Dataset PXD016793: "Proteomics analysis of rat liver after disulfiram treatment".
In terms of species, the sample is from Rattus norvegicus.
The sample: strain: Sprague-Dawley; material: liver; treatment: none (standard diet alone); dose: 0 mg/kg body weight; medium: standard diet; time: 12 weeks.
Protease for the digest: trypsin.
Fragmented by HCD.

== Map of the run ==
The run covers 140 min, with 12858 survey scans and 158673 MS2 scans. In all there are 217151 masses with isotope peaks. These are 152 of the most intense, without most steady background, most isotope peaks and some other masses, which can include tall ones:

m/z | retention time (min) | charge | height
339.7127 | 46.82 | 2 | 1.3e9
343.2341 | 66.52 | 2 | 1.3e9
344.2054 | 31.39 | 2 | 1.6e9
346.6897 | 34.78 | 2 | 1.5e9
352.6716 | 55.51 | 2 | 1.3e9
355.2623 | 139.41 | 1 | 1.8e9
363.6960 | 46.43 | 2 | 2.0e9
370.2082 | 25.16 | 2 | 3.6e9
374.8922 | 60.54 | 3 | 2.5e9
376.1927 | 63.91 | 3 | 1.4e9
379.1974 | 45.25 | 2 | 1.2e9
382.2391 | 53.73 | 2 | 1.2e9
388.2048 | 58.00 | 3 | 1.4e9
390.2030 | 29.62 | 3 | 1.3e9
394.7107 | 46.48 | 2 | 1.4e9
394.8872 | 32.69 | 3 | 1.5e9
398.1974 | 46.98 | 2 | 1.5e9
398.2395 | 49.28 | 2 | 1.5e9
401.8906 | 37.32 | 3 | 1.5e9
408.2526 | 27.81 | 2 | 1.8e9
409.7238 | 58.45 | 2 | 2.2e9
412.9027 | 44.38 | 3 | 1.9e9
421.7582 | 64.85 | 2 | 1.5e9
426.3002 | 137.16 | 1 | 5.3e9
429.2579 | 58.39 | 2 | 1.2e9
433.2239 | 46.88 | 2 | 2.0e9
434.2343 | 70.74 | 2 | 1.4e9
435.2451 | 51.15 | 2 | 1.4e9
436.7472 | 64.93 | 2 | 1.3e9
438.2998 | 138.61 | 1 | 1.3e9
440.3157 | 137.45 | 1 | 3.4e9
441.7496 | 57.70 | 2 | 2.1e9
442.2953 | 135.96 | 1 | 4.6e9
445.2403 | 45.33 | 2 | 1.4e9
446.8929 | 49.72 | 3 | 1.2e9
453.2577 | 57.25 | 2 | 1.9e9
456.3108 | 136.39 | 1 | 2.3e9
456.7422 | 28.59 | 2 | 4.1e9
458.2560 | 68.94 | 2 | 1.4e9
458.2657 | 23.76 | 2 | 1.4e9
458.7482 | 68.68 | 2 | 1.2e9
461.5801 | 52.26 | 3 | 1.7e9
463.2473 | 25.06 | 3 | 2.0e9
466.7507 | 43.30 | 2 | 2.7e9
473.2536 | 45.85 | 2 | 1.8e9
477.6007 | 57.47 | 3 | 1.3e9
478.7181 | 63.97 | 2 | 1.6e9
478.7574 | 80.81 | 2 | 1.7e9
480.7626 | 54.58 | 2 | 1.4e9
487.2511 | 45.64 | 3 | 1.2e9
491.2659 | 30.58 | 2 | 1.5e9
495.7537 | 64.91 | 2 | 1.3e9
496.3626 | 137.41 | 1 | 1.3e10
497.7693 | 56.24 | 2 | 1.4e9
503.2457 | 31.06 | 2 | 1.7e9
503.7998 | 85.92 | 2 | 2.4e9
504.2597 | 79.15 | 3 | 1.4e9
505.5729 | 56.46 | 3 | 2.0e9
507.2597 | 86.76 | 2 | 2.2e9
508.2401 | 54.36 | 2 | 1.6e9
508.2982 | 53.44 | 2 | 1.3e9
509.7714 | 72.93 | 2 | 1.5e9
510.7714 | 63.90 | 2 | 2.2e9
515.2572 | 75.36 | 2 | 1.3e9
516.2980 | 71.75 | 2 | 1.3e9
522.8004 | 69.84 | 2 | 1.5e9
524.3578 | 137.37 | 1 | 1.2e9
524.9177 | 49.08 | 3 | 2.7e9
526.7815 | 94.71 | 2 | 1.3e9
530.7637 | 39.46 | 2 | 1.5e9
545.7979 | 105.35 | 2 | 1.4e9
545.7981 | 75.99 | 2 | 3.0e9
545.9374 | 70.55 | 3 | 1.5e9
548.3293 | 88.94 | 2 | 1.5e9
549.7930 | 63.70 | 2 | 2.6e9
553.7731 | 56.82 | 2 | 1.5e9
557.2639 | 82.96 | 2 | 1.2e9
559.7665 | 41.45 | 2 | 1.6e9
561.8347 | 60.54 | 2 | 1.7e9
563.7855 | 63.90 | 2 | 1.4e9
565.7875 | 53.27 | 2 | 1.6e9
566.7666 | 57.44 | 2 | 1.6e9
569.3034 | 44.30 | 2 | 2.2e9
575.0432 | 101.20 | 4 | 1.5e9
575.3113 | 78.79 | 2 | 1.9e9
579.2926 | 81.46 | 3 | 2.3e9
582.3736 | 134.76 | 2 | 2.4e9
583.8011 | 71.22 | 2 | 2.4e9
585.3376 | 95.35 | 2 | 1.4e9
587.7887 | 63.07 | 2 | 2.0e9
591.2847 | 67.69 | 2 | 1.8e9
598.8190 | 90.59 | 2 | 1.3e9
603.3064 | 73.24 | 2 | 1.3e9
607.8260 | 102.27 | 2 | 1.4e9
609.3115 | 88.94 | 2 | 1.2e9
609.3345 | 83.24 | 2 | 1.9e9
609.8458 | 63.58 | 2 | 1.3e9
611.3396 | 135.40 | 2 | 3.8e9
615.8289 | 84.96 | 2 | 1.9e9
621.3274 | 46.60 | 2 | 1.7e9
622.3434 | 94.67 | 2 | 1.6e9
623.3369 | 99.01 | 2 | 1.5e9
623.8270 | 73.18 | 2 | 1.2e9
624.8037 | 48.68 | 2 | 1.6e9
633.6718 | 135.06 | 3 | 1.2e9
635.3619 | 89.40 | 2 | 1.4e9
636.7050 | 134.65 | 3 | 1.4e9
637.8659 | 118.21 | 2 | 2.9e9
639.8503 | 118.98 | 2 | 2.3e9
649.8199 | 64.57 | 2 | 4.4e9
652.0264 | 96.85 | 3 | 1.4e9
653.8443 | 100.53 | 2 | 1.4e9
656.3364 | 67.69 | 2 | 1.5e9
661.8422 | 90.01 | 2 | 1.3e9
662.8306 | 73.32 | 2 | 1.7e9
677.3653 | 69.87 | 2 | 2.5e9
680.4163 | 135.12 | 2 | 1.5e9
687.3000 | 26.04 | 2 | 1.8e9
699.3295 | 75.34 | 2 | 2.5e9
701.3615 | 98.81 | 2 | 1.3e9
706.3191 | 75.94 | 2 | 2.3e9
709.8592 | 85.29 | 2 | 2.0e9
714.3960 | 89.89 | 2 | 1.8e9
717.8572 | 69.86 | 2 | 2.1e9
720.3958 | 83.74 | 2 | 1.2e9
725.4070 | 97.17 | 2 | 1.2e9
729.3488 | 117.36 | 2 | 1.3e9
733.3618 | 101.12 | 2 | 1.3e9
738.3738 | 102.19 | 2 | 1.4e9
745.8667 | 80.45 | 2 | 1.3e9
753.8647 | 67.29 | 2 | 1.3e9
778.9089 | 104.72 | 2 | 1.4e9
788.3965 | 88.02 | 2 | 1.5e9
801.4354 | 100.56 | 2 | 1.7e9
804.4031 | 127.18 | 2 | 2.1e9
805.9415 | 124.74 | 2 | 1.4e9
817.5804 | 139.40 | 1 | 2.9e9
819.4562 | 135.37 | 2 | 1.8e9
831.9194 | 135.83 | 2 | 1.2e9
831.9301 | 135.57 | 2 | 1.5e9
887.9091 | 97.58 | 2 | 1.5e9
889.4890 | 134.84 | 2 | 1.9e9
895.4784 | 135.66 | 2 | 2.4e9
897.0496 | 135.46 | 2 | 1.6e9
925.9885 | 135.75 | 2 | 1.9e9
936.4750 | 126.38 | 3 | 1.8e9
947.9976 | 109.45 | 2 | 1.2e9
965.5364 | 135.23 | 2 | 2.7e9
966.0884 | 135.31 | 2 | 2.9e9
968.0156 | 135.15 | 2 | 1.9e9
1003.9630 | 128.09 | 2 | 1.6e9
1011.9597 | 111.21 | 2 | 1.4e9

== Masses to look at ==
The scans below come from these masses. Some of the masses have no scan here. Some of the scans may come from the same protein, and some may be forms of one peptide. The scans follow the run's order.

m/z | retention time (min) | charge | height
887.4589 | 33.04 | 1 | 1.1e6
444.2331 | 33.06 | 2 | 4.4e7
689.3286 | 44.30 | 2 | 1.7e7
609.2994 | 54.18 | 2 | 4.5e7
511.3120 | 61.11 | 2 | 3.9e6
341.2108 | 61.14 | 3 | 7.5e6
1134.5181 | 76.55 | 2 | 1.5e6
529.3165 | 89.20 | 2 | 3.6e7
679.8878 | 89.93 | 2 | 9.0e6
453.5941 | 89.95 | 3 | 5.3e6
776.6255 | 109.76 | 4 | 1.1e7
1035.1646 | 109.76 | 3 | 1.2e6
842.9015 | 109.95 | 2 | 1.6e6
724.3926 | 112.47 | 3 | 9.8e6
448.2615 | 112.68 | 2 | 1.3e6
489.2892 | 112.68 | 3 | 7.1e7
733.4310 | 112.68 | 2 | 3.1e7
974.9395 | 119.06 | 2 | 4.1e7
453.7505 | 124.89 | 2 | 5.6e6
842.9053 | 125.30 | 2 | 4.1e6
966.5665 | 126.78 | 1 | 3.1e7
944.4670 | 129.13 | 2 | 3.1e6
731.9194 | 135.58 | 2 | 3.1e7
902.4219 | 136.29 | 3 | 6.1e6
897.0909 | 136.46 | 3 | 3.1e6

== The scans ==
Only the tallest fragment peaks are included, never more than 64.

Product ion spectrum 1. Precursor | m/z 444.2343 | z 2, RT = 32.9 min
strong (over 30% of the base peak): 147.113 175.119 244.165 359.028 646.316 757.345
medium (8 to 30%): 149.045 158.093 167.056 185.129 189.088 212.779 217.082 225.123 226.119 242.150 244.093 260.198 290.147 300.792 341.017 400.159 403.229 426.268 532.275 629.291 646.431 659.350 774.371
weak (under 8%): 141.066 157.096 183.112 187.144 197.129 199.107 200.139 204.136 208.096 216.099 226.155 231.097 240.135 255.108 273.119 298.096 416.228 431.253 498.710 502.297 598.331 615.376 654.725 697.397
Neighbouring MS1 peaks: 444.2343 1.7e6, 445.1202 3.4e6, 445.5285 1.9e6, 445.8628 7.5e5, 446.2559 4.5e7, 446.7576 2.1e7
Leading candidate: LQNEIDR (0.99)
Source protein: Cytochrome P450 3A18 (Cyp3a18, Q64581)
Assigned peaks: 158.093 y1-NH3+, 175.119 y1+, 225.123 b2-NH3+, 242.150 b2+, 273.119 y2-NH3+, 290.147 y2+, 403.229 y3+, 532.275 y4+, 629.291 y5-NH3+, 646.316 y5+, 757.345 y6-NH3+, 774.371 y6+

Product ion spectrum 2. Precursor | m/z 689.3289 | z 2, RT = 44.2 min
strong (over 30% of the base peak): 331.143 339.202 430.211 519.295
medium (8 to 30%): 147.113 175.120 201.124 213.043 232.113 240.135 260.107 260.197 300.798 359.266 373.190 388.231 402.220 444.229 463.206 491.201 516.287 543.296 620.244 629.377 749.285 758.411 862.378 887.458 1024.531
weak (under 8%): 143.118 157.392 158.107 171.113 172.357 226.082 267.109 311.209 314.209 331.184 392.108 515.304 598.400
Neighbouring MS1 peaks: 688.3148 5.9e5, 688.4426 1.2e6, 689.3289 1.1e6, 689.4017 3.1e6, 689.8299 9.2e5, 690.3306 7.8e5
Leading candidate: (pyro)-QNQHEELQNVR (0.99)
Source protein: Atlastin GTPase 2 (Atl2, A0ABK0L7Q4)
Assigned peaks: 175.120 y1+, 226.082 b2+, 388.231 y3+, 444.229 y7++, 463.206 a4+, 491.201 b4+, 516.287 y4+, 620.244 b5+, 629.377 y5+, 749.285 b6+, 758.411 y6+, 862.378 b7+, 887.458 y7+, 1024.531 y8+

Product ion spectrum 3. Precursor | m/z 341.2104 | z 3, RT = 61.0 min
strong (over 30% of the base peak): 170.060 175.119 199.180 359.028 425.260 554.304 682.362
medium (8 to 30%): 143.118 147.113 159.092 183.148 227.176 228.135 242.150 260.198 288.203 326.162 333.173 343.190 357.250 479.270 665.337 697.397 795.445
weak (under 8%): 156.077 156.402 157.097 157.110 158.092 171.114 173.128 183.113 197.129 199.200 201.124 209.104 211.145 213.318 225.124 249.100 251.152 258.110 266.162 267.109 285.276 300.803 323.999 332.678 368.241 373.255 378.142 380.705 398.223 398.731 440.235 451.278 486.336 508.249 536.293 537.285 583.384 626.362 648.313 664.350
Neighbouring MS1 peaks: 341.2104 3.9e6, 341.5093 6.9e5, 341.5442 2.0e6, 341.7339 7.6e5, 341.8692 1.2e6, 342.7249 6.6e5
Leading candidate: ILLQEHIR (0.99)
Source protein: Atlastin GTPase 2 (Atl2, A0ABK0L7Q4)
Assigned peaks: 157.110 y1-H2O+, 158.092 y1-NH3+, 175.119 y1+, 199.180 a2+, 227.176 b2+, 242.150 LQ internal, 249.100 EH-H2O internal, 251.152 HI internal, 258.110 QE internal, 267.109 EH internal, 288.203 y2+, 332.678 y5-H2O++, 333.173 y5-NH3++, 398.223 y6++, 425.260 y3+, 508.249 LQEH internal, 536.293 y4-H2O+, 554.304 y4+, 664.350 y5-H2O+, 665.337 y5-NH3+, 682.362 y5+, 795.445 y6+

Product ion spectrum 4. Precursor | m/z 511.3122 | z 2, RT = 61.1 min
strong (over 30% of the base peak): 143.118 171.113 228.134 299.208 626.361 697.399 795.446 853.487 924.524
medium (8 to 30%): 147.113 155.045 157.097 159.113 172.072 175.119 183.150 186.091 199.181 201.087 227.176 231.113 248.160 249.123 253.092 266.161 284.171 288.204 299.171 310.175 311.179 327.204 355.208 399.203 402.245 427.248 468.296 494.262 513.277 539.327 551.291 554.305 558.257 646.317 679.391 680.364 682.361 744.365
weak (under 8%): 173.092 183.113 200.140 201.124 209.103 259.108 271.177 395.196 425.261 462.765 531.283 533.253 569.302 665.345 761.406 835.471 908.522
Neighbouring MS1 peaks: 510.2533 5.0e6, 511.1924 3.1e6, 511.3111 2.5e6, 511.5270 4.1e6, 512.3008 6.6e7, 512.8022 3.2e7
Same neutral mass as scan 3, in a different charge state and at about the same time. The peaks in common include that scan's b2+, y1+, y2+, y3+, y4+, y5+ and y6+.
Leading candidate: ILLQEHIR (0.90)
Source protein: Atlastin GTPase 2 (Atl2, A0ABK0L7Q4)
Assigned peaks: 175.119 y1+, 199.181 a2+, 227.176 b2+, 271.177 y2-NH3+, 288.204 y2+, 425.261 y3+, 554.305 y4+, 682.361 y5+, 795.446 y6+, 908.522 y7+

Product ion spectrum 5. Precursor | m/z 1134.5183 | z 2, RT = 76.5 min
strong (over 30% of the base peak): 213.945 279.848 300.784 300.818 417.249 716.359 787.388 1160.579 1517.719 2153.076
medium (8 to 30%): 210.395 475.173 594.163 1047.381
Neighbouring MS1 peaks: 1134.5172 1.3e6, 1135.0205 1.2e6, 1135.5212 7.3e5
Leading candidate: SM(ox)EQVC(cam)GGDKPYIAPSDLER (0.60)
Source protein: Atlastin GTPase 2 (Atl2, A0ABK0L7Q4), if the peptide is right
Assigned peaks: 417.249 y3+, 716.359 y6+, 787.388 y7+, 1160.579 y10+

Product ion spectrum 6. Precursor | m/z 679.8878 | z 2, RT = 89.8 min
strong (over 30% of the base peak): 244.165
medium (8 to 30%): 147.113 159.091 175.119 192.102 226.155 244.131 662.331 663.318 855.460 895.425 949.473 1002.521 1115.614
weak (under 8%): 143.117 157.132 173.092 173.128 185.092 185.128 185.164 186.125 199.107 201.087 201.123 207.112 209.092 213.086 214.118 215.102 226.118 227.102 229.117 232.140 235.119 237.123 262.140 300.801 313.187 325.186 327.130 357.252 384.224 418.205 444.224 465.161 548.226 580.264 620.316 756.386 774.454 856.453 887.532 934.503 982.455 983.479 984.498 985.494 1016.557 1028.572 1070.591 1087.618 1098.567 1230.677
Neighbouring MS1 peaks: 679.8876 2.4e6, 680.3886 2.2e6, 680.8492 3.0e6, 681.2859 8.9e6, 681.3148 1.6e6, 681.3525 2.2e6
Leading candidate: KDVEINGVFIPK (0.99)
Source protein: Cytochrome P450 3A18 (Cyp3a18, Q64581)
Assigned peaks: 147.113 y1+, 201.123 VE-CO internal, 215.102 DV internal, 226.118 b2-H2O+, 226.155 y2-H2O+, 227.102 b2-NH3+, 229.117 VE internal, 244.131 b2+, 244.165 y2+, 325.186 b3-H2O+, 357.252 y3+, 384.224 INGV internal, 756.386 b7+, 774.454 y7+, 855.460 b8+, 887.532 y8+, 984.498 b9-H2O+, 985.494 b9-NH3+, 1002.521 b9+, 1016.557 y9+, 1087.618 a10+, 1098.567 b10-NH3+, 1115.614 b10+, 1230.677 y11+

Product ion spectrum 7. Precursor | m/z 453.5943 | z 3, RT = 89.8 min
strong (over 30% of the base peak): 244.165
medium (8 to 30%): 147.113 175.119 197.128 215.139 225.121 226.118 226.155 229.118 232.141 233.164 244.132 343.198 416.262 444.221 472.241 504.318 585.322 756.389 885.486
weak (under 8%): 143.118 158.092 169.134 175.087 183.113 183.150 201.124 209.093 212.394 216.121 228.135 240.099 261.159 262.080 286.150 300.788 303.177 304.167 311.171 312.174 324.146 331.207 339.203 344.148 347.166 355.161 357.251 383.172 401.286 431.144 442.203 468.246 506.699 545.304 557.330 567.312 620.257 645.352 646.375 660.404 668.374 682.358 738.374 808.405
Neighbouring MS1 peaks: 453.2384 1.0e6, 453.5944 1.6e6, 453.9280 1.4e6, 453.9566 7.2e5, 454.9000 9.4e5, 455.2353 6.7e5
The same neutral mass as scan 6, in a different charge state and at about the same time. Shared peaks include scan 6's b2+, b7+, y1+, y2+ and y3+.
Leading candidate: KDVEINGVFIPK (0.99)
Source protein: Cytochrome P450 3A18 (Cyp3a18, Q64581)
Assigned peaks: 147.113 y1+, 201.124 VE-CO internal, 226.118 b2-H2O+, 226.155 y2-H2O+, 228.135 IN internal, 229.118 VE internal, 233.164 FI-CO internal, 244.132 b2+, 244.165 y2+, 261.159 FI internal, 304.167 GVF internal, 343.198 b3+, 344.148 DVE internal, 357.251 y3+, 472.241 b4+, 504.318 y4+, 557.330 a5+, 567.312 b5-H2O+, 585.322 b5+, 660.404 y6+, 738.374 b7-H2O+, 756.389 b7+

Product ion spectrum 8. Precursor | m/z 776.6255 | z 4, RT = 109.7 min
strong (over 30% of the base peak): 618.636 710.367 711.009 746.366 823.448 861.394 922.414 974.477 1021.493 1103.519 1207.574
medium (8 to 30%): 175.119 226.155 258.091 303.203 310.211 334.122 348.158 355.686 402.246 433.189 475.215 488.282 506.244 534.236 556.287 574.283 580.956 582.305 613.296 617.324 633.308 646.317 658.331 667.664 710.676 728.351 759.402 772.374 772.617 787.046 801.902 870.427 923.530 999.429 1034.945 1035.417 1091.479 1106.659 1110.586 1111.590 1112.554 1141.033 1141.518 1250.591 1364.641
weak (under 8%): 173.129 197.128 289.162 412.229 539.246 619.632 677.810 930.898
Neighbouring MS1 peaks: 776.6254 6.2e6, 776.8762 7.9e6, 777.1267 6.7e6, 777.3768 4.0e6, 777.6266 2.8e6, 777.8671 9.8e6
Leading candidate: KPC(cam)PVQIVLAHEDDHNFELDEEALER (0.99)
Source protein: Atlastin GTPase 2 (Atl2, A0ABK0L7Q4)
Assigned peaks: 175.119 y1+, 197.128 PV internal, 226.155 b2+, 258.091 PC(cam) internal, 355.686 b6++, 412.229 b7++, 488.282 y4+, 582.305 b5+, 617.324 y5+, 618.636 b16+++, 667.664 b17+++, 710.367 b6+, 710.676 b18+++, 711.009 b18+++ iso1, 728.351 y6-H2O+, 746.366 y6+, 772.374 precursor-NH3++++, 801.902 b14++, 823.448 b7+, 861.394 y7+, 870.427 b15++, 930.898 y15++, 974.477 y8+, 999.429 y16++, 1034.945 y17++, 1091.479 y18++, 1103.519 y9+, 1141.033 y19++, 1250.591 y10+, 1364.641 y11+

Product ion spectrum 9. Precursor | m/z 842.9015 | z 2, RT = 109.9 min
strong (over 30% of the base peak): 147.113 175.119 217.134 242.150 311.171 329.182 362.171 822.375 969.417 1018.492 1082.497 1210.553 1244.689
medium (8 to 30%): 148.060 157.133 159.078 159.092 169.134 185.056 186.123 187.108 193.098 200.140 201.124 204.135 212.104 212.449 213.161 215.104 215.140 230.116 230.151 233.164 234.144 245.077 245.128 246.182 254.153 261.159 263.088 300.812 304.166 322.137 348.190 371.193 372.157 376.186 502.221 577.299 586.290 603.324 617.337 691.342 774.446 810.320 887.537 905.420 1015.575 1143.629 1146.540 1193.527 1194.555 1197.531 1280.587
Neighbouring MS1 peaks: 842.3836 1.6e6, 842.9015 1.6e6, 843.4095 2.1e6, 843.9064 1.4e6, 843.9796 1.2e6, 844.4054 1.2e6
Leading candidate: VDFLQLM(ox)MNTQNSK (0.85)
Source protein: Cytochrome P450 3A18 (Cyp3a18, Q64581)
Assigned peaks: 147.113 y1+, 187.108 a2+, 215.104 b2+, 234.144 y2+, 348.190 y3+, 362.171 b3+, 376.186 DFL internal, 577.299 y5+, 586.290 b5-NH3+, 603.324 b5+, 691.342 y6+, 822.375 y7+, 905.420 y8-CH4SO+, 969.417 y8+, 1082.497 y9+, 1193.527 y10-NH3+, 1210.553 y10+

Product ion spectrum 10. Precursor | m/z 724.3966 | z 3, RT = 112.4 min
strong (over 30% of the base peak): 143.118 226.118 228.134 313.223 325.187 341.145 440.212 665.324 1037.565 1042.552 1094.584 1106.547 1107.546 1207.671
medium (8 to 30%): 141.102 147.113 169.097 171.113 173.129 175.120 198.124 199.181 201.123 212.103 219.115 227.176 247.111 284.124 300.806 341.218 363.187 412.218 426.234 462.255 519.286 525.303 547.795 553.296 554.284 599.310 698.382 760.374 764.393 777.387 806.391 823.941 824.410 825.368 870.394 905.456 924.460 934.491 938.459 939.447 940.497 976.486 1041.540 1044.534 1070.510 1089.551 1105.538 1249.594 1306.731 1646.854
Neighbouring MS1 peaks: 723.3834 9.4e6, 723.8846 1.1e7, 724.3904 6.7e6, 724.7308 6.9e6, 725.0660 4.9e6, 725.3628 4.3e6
Leading candidate: ISPQVPNEVLGPELVHVSEK (0.99)
Source protein: Disks large homolog 1 (Dlg1, Q62696)
Assigned peaks: 147.113 y1+, 173.129 a2+, 201.123 b2+, 284.124 GPE internal, 325.187 PQV internal, 341.145 PNE internal, 363.187 y3+, 412.218 SPQV internal, 426.234 b4+, 440.212 VPNE internal, 462.255 y4+, 519.286 y9++, 525.303 b5+, 547.795 y10++, 553.296 PNEVL internal, 599.310 y5+, 665.324 PQVPNE internal, 698.382 y6+, 823.941 y15++, 1037.565 y9+, 1094.584 y10+, 1207.671 y11+, 1306.731 y12+
Probably co-isolated: SLC(cam)LAQEIC(cam)SLR [z=2] - 175.120 y1+, 777.387 y6+, 905.456 y7+, 976.486 y8+, 1249.594 y10+

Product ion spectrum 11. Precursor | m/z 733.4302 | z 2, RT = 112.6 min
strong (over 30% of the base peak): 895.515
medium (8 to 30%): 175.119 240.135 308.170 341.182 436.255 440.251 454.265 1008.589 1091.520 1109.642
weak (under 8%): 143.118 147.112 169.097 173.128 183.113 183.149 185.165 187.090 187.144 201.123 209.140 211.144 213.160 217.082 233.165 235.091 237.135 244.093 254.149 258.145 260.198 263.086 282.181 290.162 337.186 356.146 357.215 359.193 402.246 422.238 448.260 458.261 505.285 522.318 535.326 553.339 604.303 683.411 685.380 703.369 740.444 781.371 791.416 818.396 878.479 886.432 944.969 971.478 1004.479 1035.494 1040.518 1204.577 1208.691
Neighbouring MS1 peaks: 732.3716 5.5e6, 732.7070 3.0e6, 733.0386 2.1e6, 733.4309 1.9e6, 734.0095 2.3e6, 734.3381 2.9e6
Leading candidate: GTVVTIPIYPLHR (0.99)
Source protein: Cytochrome P450 3A18 (Cyp3a18, Q64581)
Assigned peaks: 173.128 TV-CO internal, 175.119 y1+, 183.113 TV-H2O internal, 183.149 IP-CO internal, 201.123 TV internal, 211.144 IP internal, 240.135 b3-H2O+, 258.145 b3+, 357.215 b4+, 440.251 b5-H2O+, 448.260 y7++, 458.261 b5+, 505.285 y4-NH3+, 522.318 y4+, 553.339 b6-H2O+, 685.380 y5+, 878.479 y7-NH3+, 895.515 y7+, 1008.589 y8+, 1109.642 y9+

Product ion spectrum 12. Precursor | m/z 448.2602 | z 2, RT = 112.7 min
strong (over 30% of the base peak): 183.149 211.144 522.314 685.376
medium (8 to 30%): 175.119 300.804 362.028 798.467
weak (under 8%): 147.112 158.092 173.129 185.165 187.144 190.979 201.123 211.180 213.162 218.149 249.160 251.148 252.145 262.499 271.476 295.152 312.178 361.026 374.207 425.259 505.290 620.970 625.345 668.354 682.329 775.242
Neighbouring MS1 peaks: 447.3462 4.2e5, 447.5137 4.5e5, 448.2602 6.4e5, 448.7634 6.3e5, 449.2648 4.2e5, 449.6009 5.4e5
Relative to scan 11, this peptide measures about 570.34 Da lighter. The two peak together, so the shorter may have broken off the longer in the ion source. Shared peaks include that scan's y1+, y4+ and y5+.
Leading candidate: PIYPLHR (0.99)
Source protein: Cytochrome P450 3A18 (Cyp3a18, Q64581)
Assigned peaks: 158.092 y1-NH3+, 175.119 y1+, 183.149 a2+, 211.144 b2+, 251.148 LH internal, 295.152 y2-NH3+, 312.178 y2+, 374.207 b3+, 425.259 y3+, 505.290 y4-NH3+, 522.314 y4+, 668.354 y5-NH3+, 685.376 y5+, 798.467 y6+

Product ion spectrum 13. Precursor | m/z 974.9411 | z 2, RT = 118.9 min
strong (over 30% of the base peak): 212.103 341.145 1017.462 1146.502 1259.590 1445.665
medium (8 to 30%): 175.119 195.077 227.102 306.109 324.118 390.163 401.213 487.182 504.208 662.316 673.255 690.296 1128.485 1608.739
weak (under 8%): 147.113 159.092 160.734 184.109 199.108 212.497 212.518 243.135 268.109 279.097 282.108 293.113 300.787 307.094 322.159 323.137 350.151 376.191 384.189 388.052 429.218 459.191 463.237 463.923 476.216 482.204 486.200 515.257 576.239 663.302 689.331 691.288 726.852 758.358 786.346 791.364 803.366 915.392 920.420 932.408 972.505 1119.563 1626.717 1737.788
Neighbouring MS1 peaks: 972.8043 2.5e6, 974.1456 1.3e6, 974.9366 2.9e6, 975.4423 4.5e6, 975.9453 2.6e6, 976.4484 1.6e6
Leading candidate: NPEYWLEPEEFNPER (0.99)
Source protein: Cytochrome P450 3A18 (Cyp3a18, Q64581)
Assigned peaks: 159.092 imm(W), 175.119 y1+, 184.109 a2+, 195.077 b2-NH3+, 199.108 PE-CO internal, 212.103 b2+, 227.102 PE internal, 243.135 LE internal, 293.113 EY internal, 323.137 b3-H2O+, 324.118 b3-NH3+, 341.145 b3+, 350.151 YW internal, 384.189 y3-NH3+, 390.163 PEY internal, 401.213 y3+, 463.237 YWL internal, 476.216 a4+, 486.200 b4-H2O+, 487.182 b4-NH3+, 504.208 b4+, 515.257 y4+, 662.316 y5+, 673.255 b5-NH3+, 689.331 PEYWL internal, 690.296 b5+, 786.346 b6-NH3+, 791.364 y6+, 803.366 b6+, 915.392 b7-NH3+, 920.420 y7+, 932.408 b7+, 1017.462 y8+, 1128.485 y9-H2O+, 1146.502 y9+, 1259.590 y10+, 1445.665 y11+, 1608.739 y12+, 1737.788 y13+

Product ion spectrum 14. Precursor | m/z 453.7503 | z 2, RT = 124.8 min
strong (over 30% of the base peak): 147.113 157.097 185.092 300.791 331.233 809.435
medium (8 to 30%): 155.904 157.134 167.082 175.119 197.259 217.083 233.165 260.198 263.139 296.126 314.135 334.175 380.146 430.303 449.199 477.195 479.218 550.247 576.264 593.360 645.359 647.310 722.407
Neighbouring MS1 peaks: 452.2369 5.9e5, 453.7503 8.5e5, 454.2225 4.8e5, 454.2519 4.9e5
Leading candidate: unknown

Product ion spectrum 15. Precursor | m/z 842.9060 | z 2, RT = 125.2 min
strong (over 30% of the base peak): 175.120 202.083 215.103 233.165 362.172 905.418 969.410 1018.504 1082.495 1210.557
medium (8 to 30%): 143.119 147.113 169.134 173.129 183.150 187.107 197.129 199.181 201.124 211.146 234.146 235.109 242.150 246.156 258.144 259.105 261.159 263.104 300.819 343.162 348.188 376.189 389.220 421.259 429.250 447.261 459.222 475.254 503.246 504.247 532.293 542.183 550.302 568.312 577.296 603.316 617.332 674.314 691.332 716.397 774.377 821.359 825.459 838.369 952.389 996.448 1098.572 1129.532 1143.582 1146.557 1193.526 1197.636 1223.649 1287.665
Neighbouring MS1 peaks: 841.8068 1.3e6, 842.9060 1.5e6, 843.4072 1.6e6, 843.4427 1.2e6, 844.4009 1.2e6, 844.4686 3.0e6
The same precursor as scan 9, but 15 min later. A modification may sit on another residue here, which would move the fragments between the two sites. Shared peaks include scan 9's y1+, y2+, y3+, y5+, y6+, y8+, y9+ and y10+.
Leading candidate: VDFLQLMM(ox)NTQNSK (0.98)
Source protein: Cytochrome P450 3A18 (Cyp3a18, Q64581)
Assigned peaks: 147.113 y1+, 187.107 a2+, 202.083 NS internal, 215.103 b2+, 233.165 FL-CO internal, 234.146 y2+, 235.109 DF-CO internal, 242.150 LQ internal, 261.159 FL internal, 263.104 DF internal, 348.188 y3+, 362.172 b3+, 376.189 DFL internal, 389.220 FLQ internal, 447.261 a4+, 459.222 y4-NH3+, 475.254 b4+, 504.247 DFLQ internal, 577.296 y5+, 603.316 b5+, 674.314 y6-NH3+, 691.332 y6+, 716.397 b6+, 774.377 y7-CH4SO+, 821.359 y7-NH3+, 838.369 y7+, 905.418 y8-CH4SO+, 952.389 y8-NH3+, 969.410 y8+, 1018.504 y9-CH4SO+, 1082.495 y9+, 1146.557 y10-CH4SO+, 1193.526 y10-NH3+, 1210.557 y10+

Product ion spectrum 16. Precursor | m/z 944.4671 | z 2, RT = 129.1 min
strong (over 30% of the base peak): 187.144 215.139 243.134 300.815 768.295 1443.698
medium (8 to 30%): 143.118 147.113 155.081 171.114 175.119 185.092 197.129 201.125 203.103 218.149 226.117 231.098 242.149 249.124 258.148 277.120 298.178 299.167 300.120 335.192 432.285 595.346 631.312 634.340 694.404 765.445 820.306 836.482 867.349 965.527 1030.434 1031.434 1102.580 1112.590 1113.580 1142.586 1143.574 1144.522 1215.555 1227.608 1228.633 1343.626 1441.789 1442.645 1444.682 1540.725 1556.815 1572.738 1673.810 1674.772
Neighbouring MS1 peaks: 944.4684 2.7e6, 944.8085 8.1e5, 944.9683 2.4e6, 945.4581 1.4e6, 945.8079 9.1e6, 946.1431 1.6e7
Leading candidate: TLTESEDFEAAVYTLAK (0.99)
Source protein: N-acylethanolamine-hydrolyzing acid amidase (Naaa, Q5KTC7)
Assigned peaks: 143.118 AV-CO internal, 147.113 y1+, 171.114 AV internal, 187.144 a2+, 197.129 b2-H2O+, 201.125 y2-NH3+, 203.103 TE-CO internal, 215.139 b2+, 218.149 y2+, 231.098 TE internal, 242.149 AAV internal, 249.124 FE-CO internal, 277.120 FE internal, 298.178 b3-H2O+, 432.285 y4+, 595.346 y5+, 694.404 y6+, 765.445 y7+, 836.482 y8+, 965.527 y9+, 1112.590 y10+, 1227.608 y11+, 1443.698 y13+, 1572.738 y14+, 1673.810 y15+

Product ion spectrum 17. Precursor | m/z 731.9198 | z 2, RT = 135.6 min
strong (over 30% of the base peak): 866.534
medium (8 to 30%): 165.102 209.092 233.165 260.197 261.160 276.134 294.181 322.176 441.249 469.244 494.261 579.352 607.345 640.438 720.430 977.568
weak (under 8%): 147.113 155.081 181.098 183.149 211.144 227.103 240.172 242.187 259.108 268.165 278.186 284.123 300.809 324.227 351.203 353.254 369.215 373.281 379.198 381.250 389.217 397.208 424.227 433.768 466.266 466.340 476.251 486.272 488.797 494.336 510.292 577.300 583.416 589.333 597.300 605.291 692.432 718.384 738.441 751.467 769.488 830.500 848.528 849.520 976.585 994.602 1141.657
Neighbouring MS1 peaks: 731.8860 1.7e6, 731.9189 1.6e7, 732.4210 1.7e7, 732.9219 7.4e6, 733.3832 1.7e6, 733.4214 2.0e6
Leading candidate: (pyro)-QPIFQPEGPIILK (0.99)
Source protein: Cytochrome P450 3A18 (Cyp3a18, Q64581)
Assigned peaks: 147.113 y1+, 155.081 GP internal, 181.098 a2+, 183.149 PI-CO internal, 209.092 b2+, 211.144 PI internal, 227.103 PE internal, 233.165 IF-CO internal, 242.187 y2-H2O+, 260.197 y2+, 261.160 IF internal, 268.165 GPI internal, 276.134 FQ internal, 284.123 PEG internal, 294.181 a3+, 322.176 b3+, 324.227 PII internal, 373.281 y3+, 381.250 GPII internal, 389.217 IFQ internal, 397.208 EGPI internal, 433.768 y8++, 441.249 a4+, 469.244 b4+, 486.272 PIFQ internal, 488.797 y9-H2O++, 494.261 PEGPI internal, 583.416 y5+, 597.300 b5+, 607.345 PEGPII internal, 640.438 y6+, 751.467 y7-H2O+, 769.488 y7+, 848.528 y8-H2O+, 866.534 y8+, 976.585 y9-H2O+, 977.568 y9-NH3+, 994.602 y9+, 1141.657 y10+

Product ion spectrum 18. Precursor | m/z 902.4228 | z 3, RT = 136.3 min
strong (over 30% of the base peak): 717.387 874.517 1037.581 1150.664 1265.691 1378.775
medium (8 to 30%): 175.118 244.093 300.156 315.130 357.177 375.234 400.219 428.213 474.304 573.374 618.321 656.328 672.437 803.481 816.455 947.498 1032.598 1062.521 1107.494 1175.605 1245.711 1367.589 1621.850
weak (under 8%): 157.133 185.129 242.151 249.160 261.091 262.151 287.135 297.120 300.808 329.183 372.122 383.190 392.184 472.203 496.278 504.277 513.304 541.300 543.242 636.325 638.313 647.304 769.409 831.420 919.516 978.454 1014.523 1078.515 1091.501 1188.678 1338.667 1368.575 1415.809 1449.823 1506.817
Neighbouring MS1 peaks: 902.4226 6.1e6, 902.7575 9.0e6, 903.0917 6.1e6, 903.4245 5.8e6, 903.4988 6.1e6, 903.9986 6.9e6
Leading candidate: APVTYDALM(ox)EMEYLDMVVNESLR (0.85); APVTYDALMEM(ox)EYLDMVVNESLR (0.10)
Source protein: Cytochrome P450 3A18 (Cyp3a18, Q64581)
Assigned peaks, taking the likeliest candidate: 175.118 y1+, 300.156 DAL internal, 375.234 y3+, 400.219 y7-NH3++, 504.277 y4+, 618.321 y5+, 647.304 b6+, 717.387 y6+, 816.455 y7+, 831.420 b8+, 947.498 y8+, 978.454 b9+, 1062.521 y9+, 1107.494 b10+, 1175.605 y10+, 1338.667 y11+, 1367.589 b12+

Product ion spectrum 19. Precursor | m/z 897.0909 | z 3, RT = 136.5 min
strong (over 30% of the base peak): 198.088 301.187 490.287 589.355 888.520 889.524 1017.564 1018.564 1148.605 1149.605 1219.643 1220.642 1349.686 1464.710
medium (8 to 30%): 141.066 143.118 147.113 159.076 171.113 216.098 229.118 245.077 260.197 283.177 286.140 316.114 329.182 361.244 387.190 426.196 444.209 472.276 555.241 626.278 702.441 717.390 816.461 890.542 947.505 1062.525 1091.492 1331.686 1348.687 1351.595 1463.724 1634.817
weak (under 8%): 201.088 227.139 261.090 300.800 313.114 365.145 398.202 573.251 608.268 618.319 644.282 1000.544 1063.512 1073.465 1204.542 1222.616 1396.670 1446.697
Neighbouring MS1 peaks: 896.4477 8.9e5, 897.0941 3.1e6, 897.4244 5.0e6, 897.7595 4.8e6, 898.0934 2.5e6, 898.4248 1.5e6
Against scan 18, this peptide measures about 16.00 Da lighter. The peaks in common include that scan's y5+, y6+, y7+, y8+ and y9+. Shifted by that mass: that scan's b12+ to 1351.595.
Leading candidate: APVTYDALMEMEYLDMVVNESLR (0.90)
Source protein: Cytochrome P450 3A18 (Cyp3a18, Q64581)
Assigned peaks: 618.319 y5+, 717.390 y6+, 816.461 y7+, 947.505 y8+, 1062.525 y9+, 1204.542 b11-H2O+, 1351.595 b12+

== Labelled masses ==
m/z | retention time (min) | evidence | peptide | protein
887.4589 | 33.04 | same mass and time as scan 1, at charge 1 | LQNEIDR | Cyp3a18
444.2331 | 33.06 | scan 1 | LQNEIDR | Cyp3a18
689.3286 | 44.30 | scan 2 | (pyro)-QNQHEELQNVR | Atl2
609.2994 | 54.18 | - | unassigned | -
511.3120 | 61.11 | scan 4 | ILLQEHIR | Atl2
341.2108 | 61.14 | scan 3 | ILLQEHIR | Atl2
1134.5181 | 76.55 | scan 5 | SM(ox)EQVC(cam)GGDKPYIAPSDLER (uncertain) | Atl2, if the peptide is right
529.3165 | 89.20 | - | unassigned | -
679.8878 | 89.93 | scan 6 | KDVEINGVFIPK | Cyp3a18
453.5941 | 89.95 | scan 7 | KDVEINGVFIPK | Cyp3a18
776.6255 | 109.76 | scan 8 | KPC(cam)PVQIVLAHEDDHNFELDEEALER | Atl2
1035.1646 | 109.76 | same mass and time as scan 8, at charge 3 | KPC(cam)PVQIVLAHEDDHNFELDEEALER | Atl2
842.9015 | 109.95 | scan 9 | VDFLQLM(ox)MNTQNSK | Cyp3a18
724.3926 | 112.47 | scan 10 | ISPQVPNEVLGPELVHVSEK | Dlg1
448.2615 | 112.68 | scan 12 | PIYPLHR | Cyp3a18
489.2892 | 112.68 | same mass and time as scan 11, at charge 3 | GTVVTIPIYPLHR | Cyp3a18
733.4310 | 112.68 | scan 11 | GTVVTIPIYPLHR | Cyp3a18
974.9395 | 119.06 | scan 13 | NPEYWLEPEEFNPER | Cyp3a18
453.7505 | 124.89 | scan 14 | unassigned | -
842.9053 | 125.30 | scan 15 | VDFLQLMM(ox)NTQNSK | Cyp3a18
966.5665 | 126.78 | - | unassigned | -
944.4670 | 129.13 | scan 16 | TLTESEDFEAAVYTLAK | Naaa
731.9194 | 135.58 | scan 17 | (pyro)-QPIFQPEGPIILK | Cyp3a18
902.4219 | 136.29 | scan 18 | APVTYDALM(ox)EMEYLDMVVNESLR (site uncertain) | Cyp3a18
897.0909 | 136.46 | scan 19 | APVTYDALMEMEYLDMVVNESLR | Cyp3a18

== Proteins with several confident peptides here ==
- Scans 1, 6, 7, 9, 11, 12, 13, 15, 17, 18 and 19: 8 peptides of Cytochrome P450 3A18 (Cyp3a18, Q64581). These scans cover residues 269-282, 331-337, 343-365, 379-418 and 480-492 of its 497 residues.
- Scans 2, 3, 4 and 8: 3 peptides of Atlastin GTPase 2 (Atl2, A0ABK0L7Q4). These scans cover residues 57-90 and 271-281 of its 583 residues. Scan 5 may belong here too.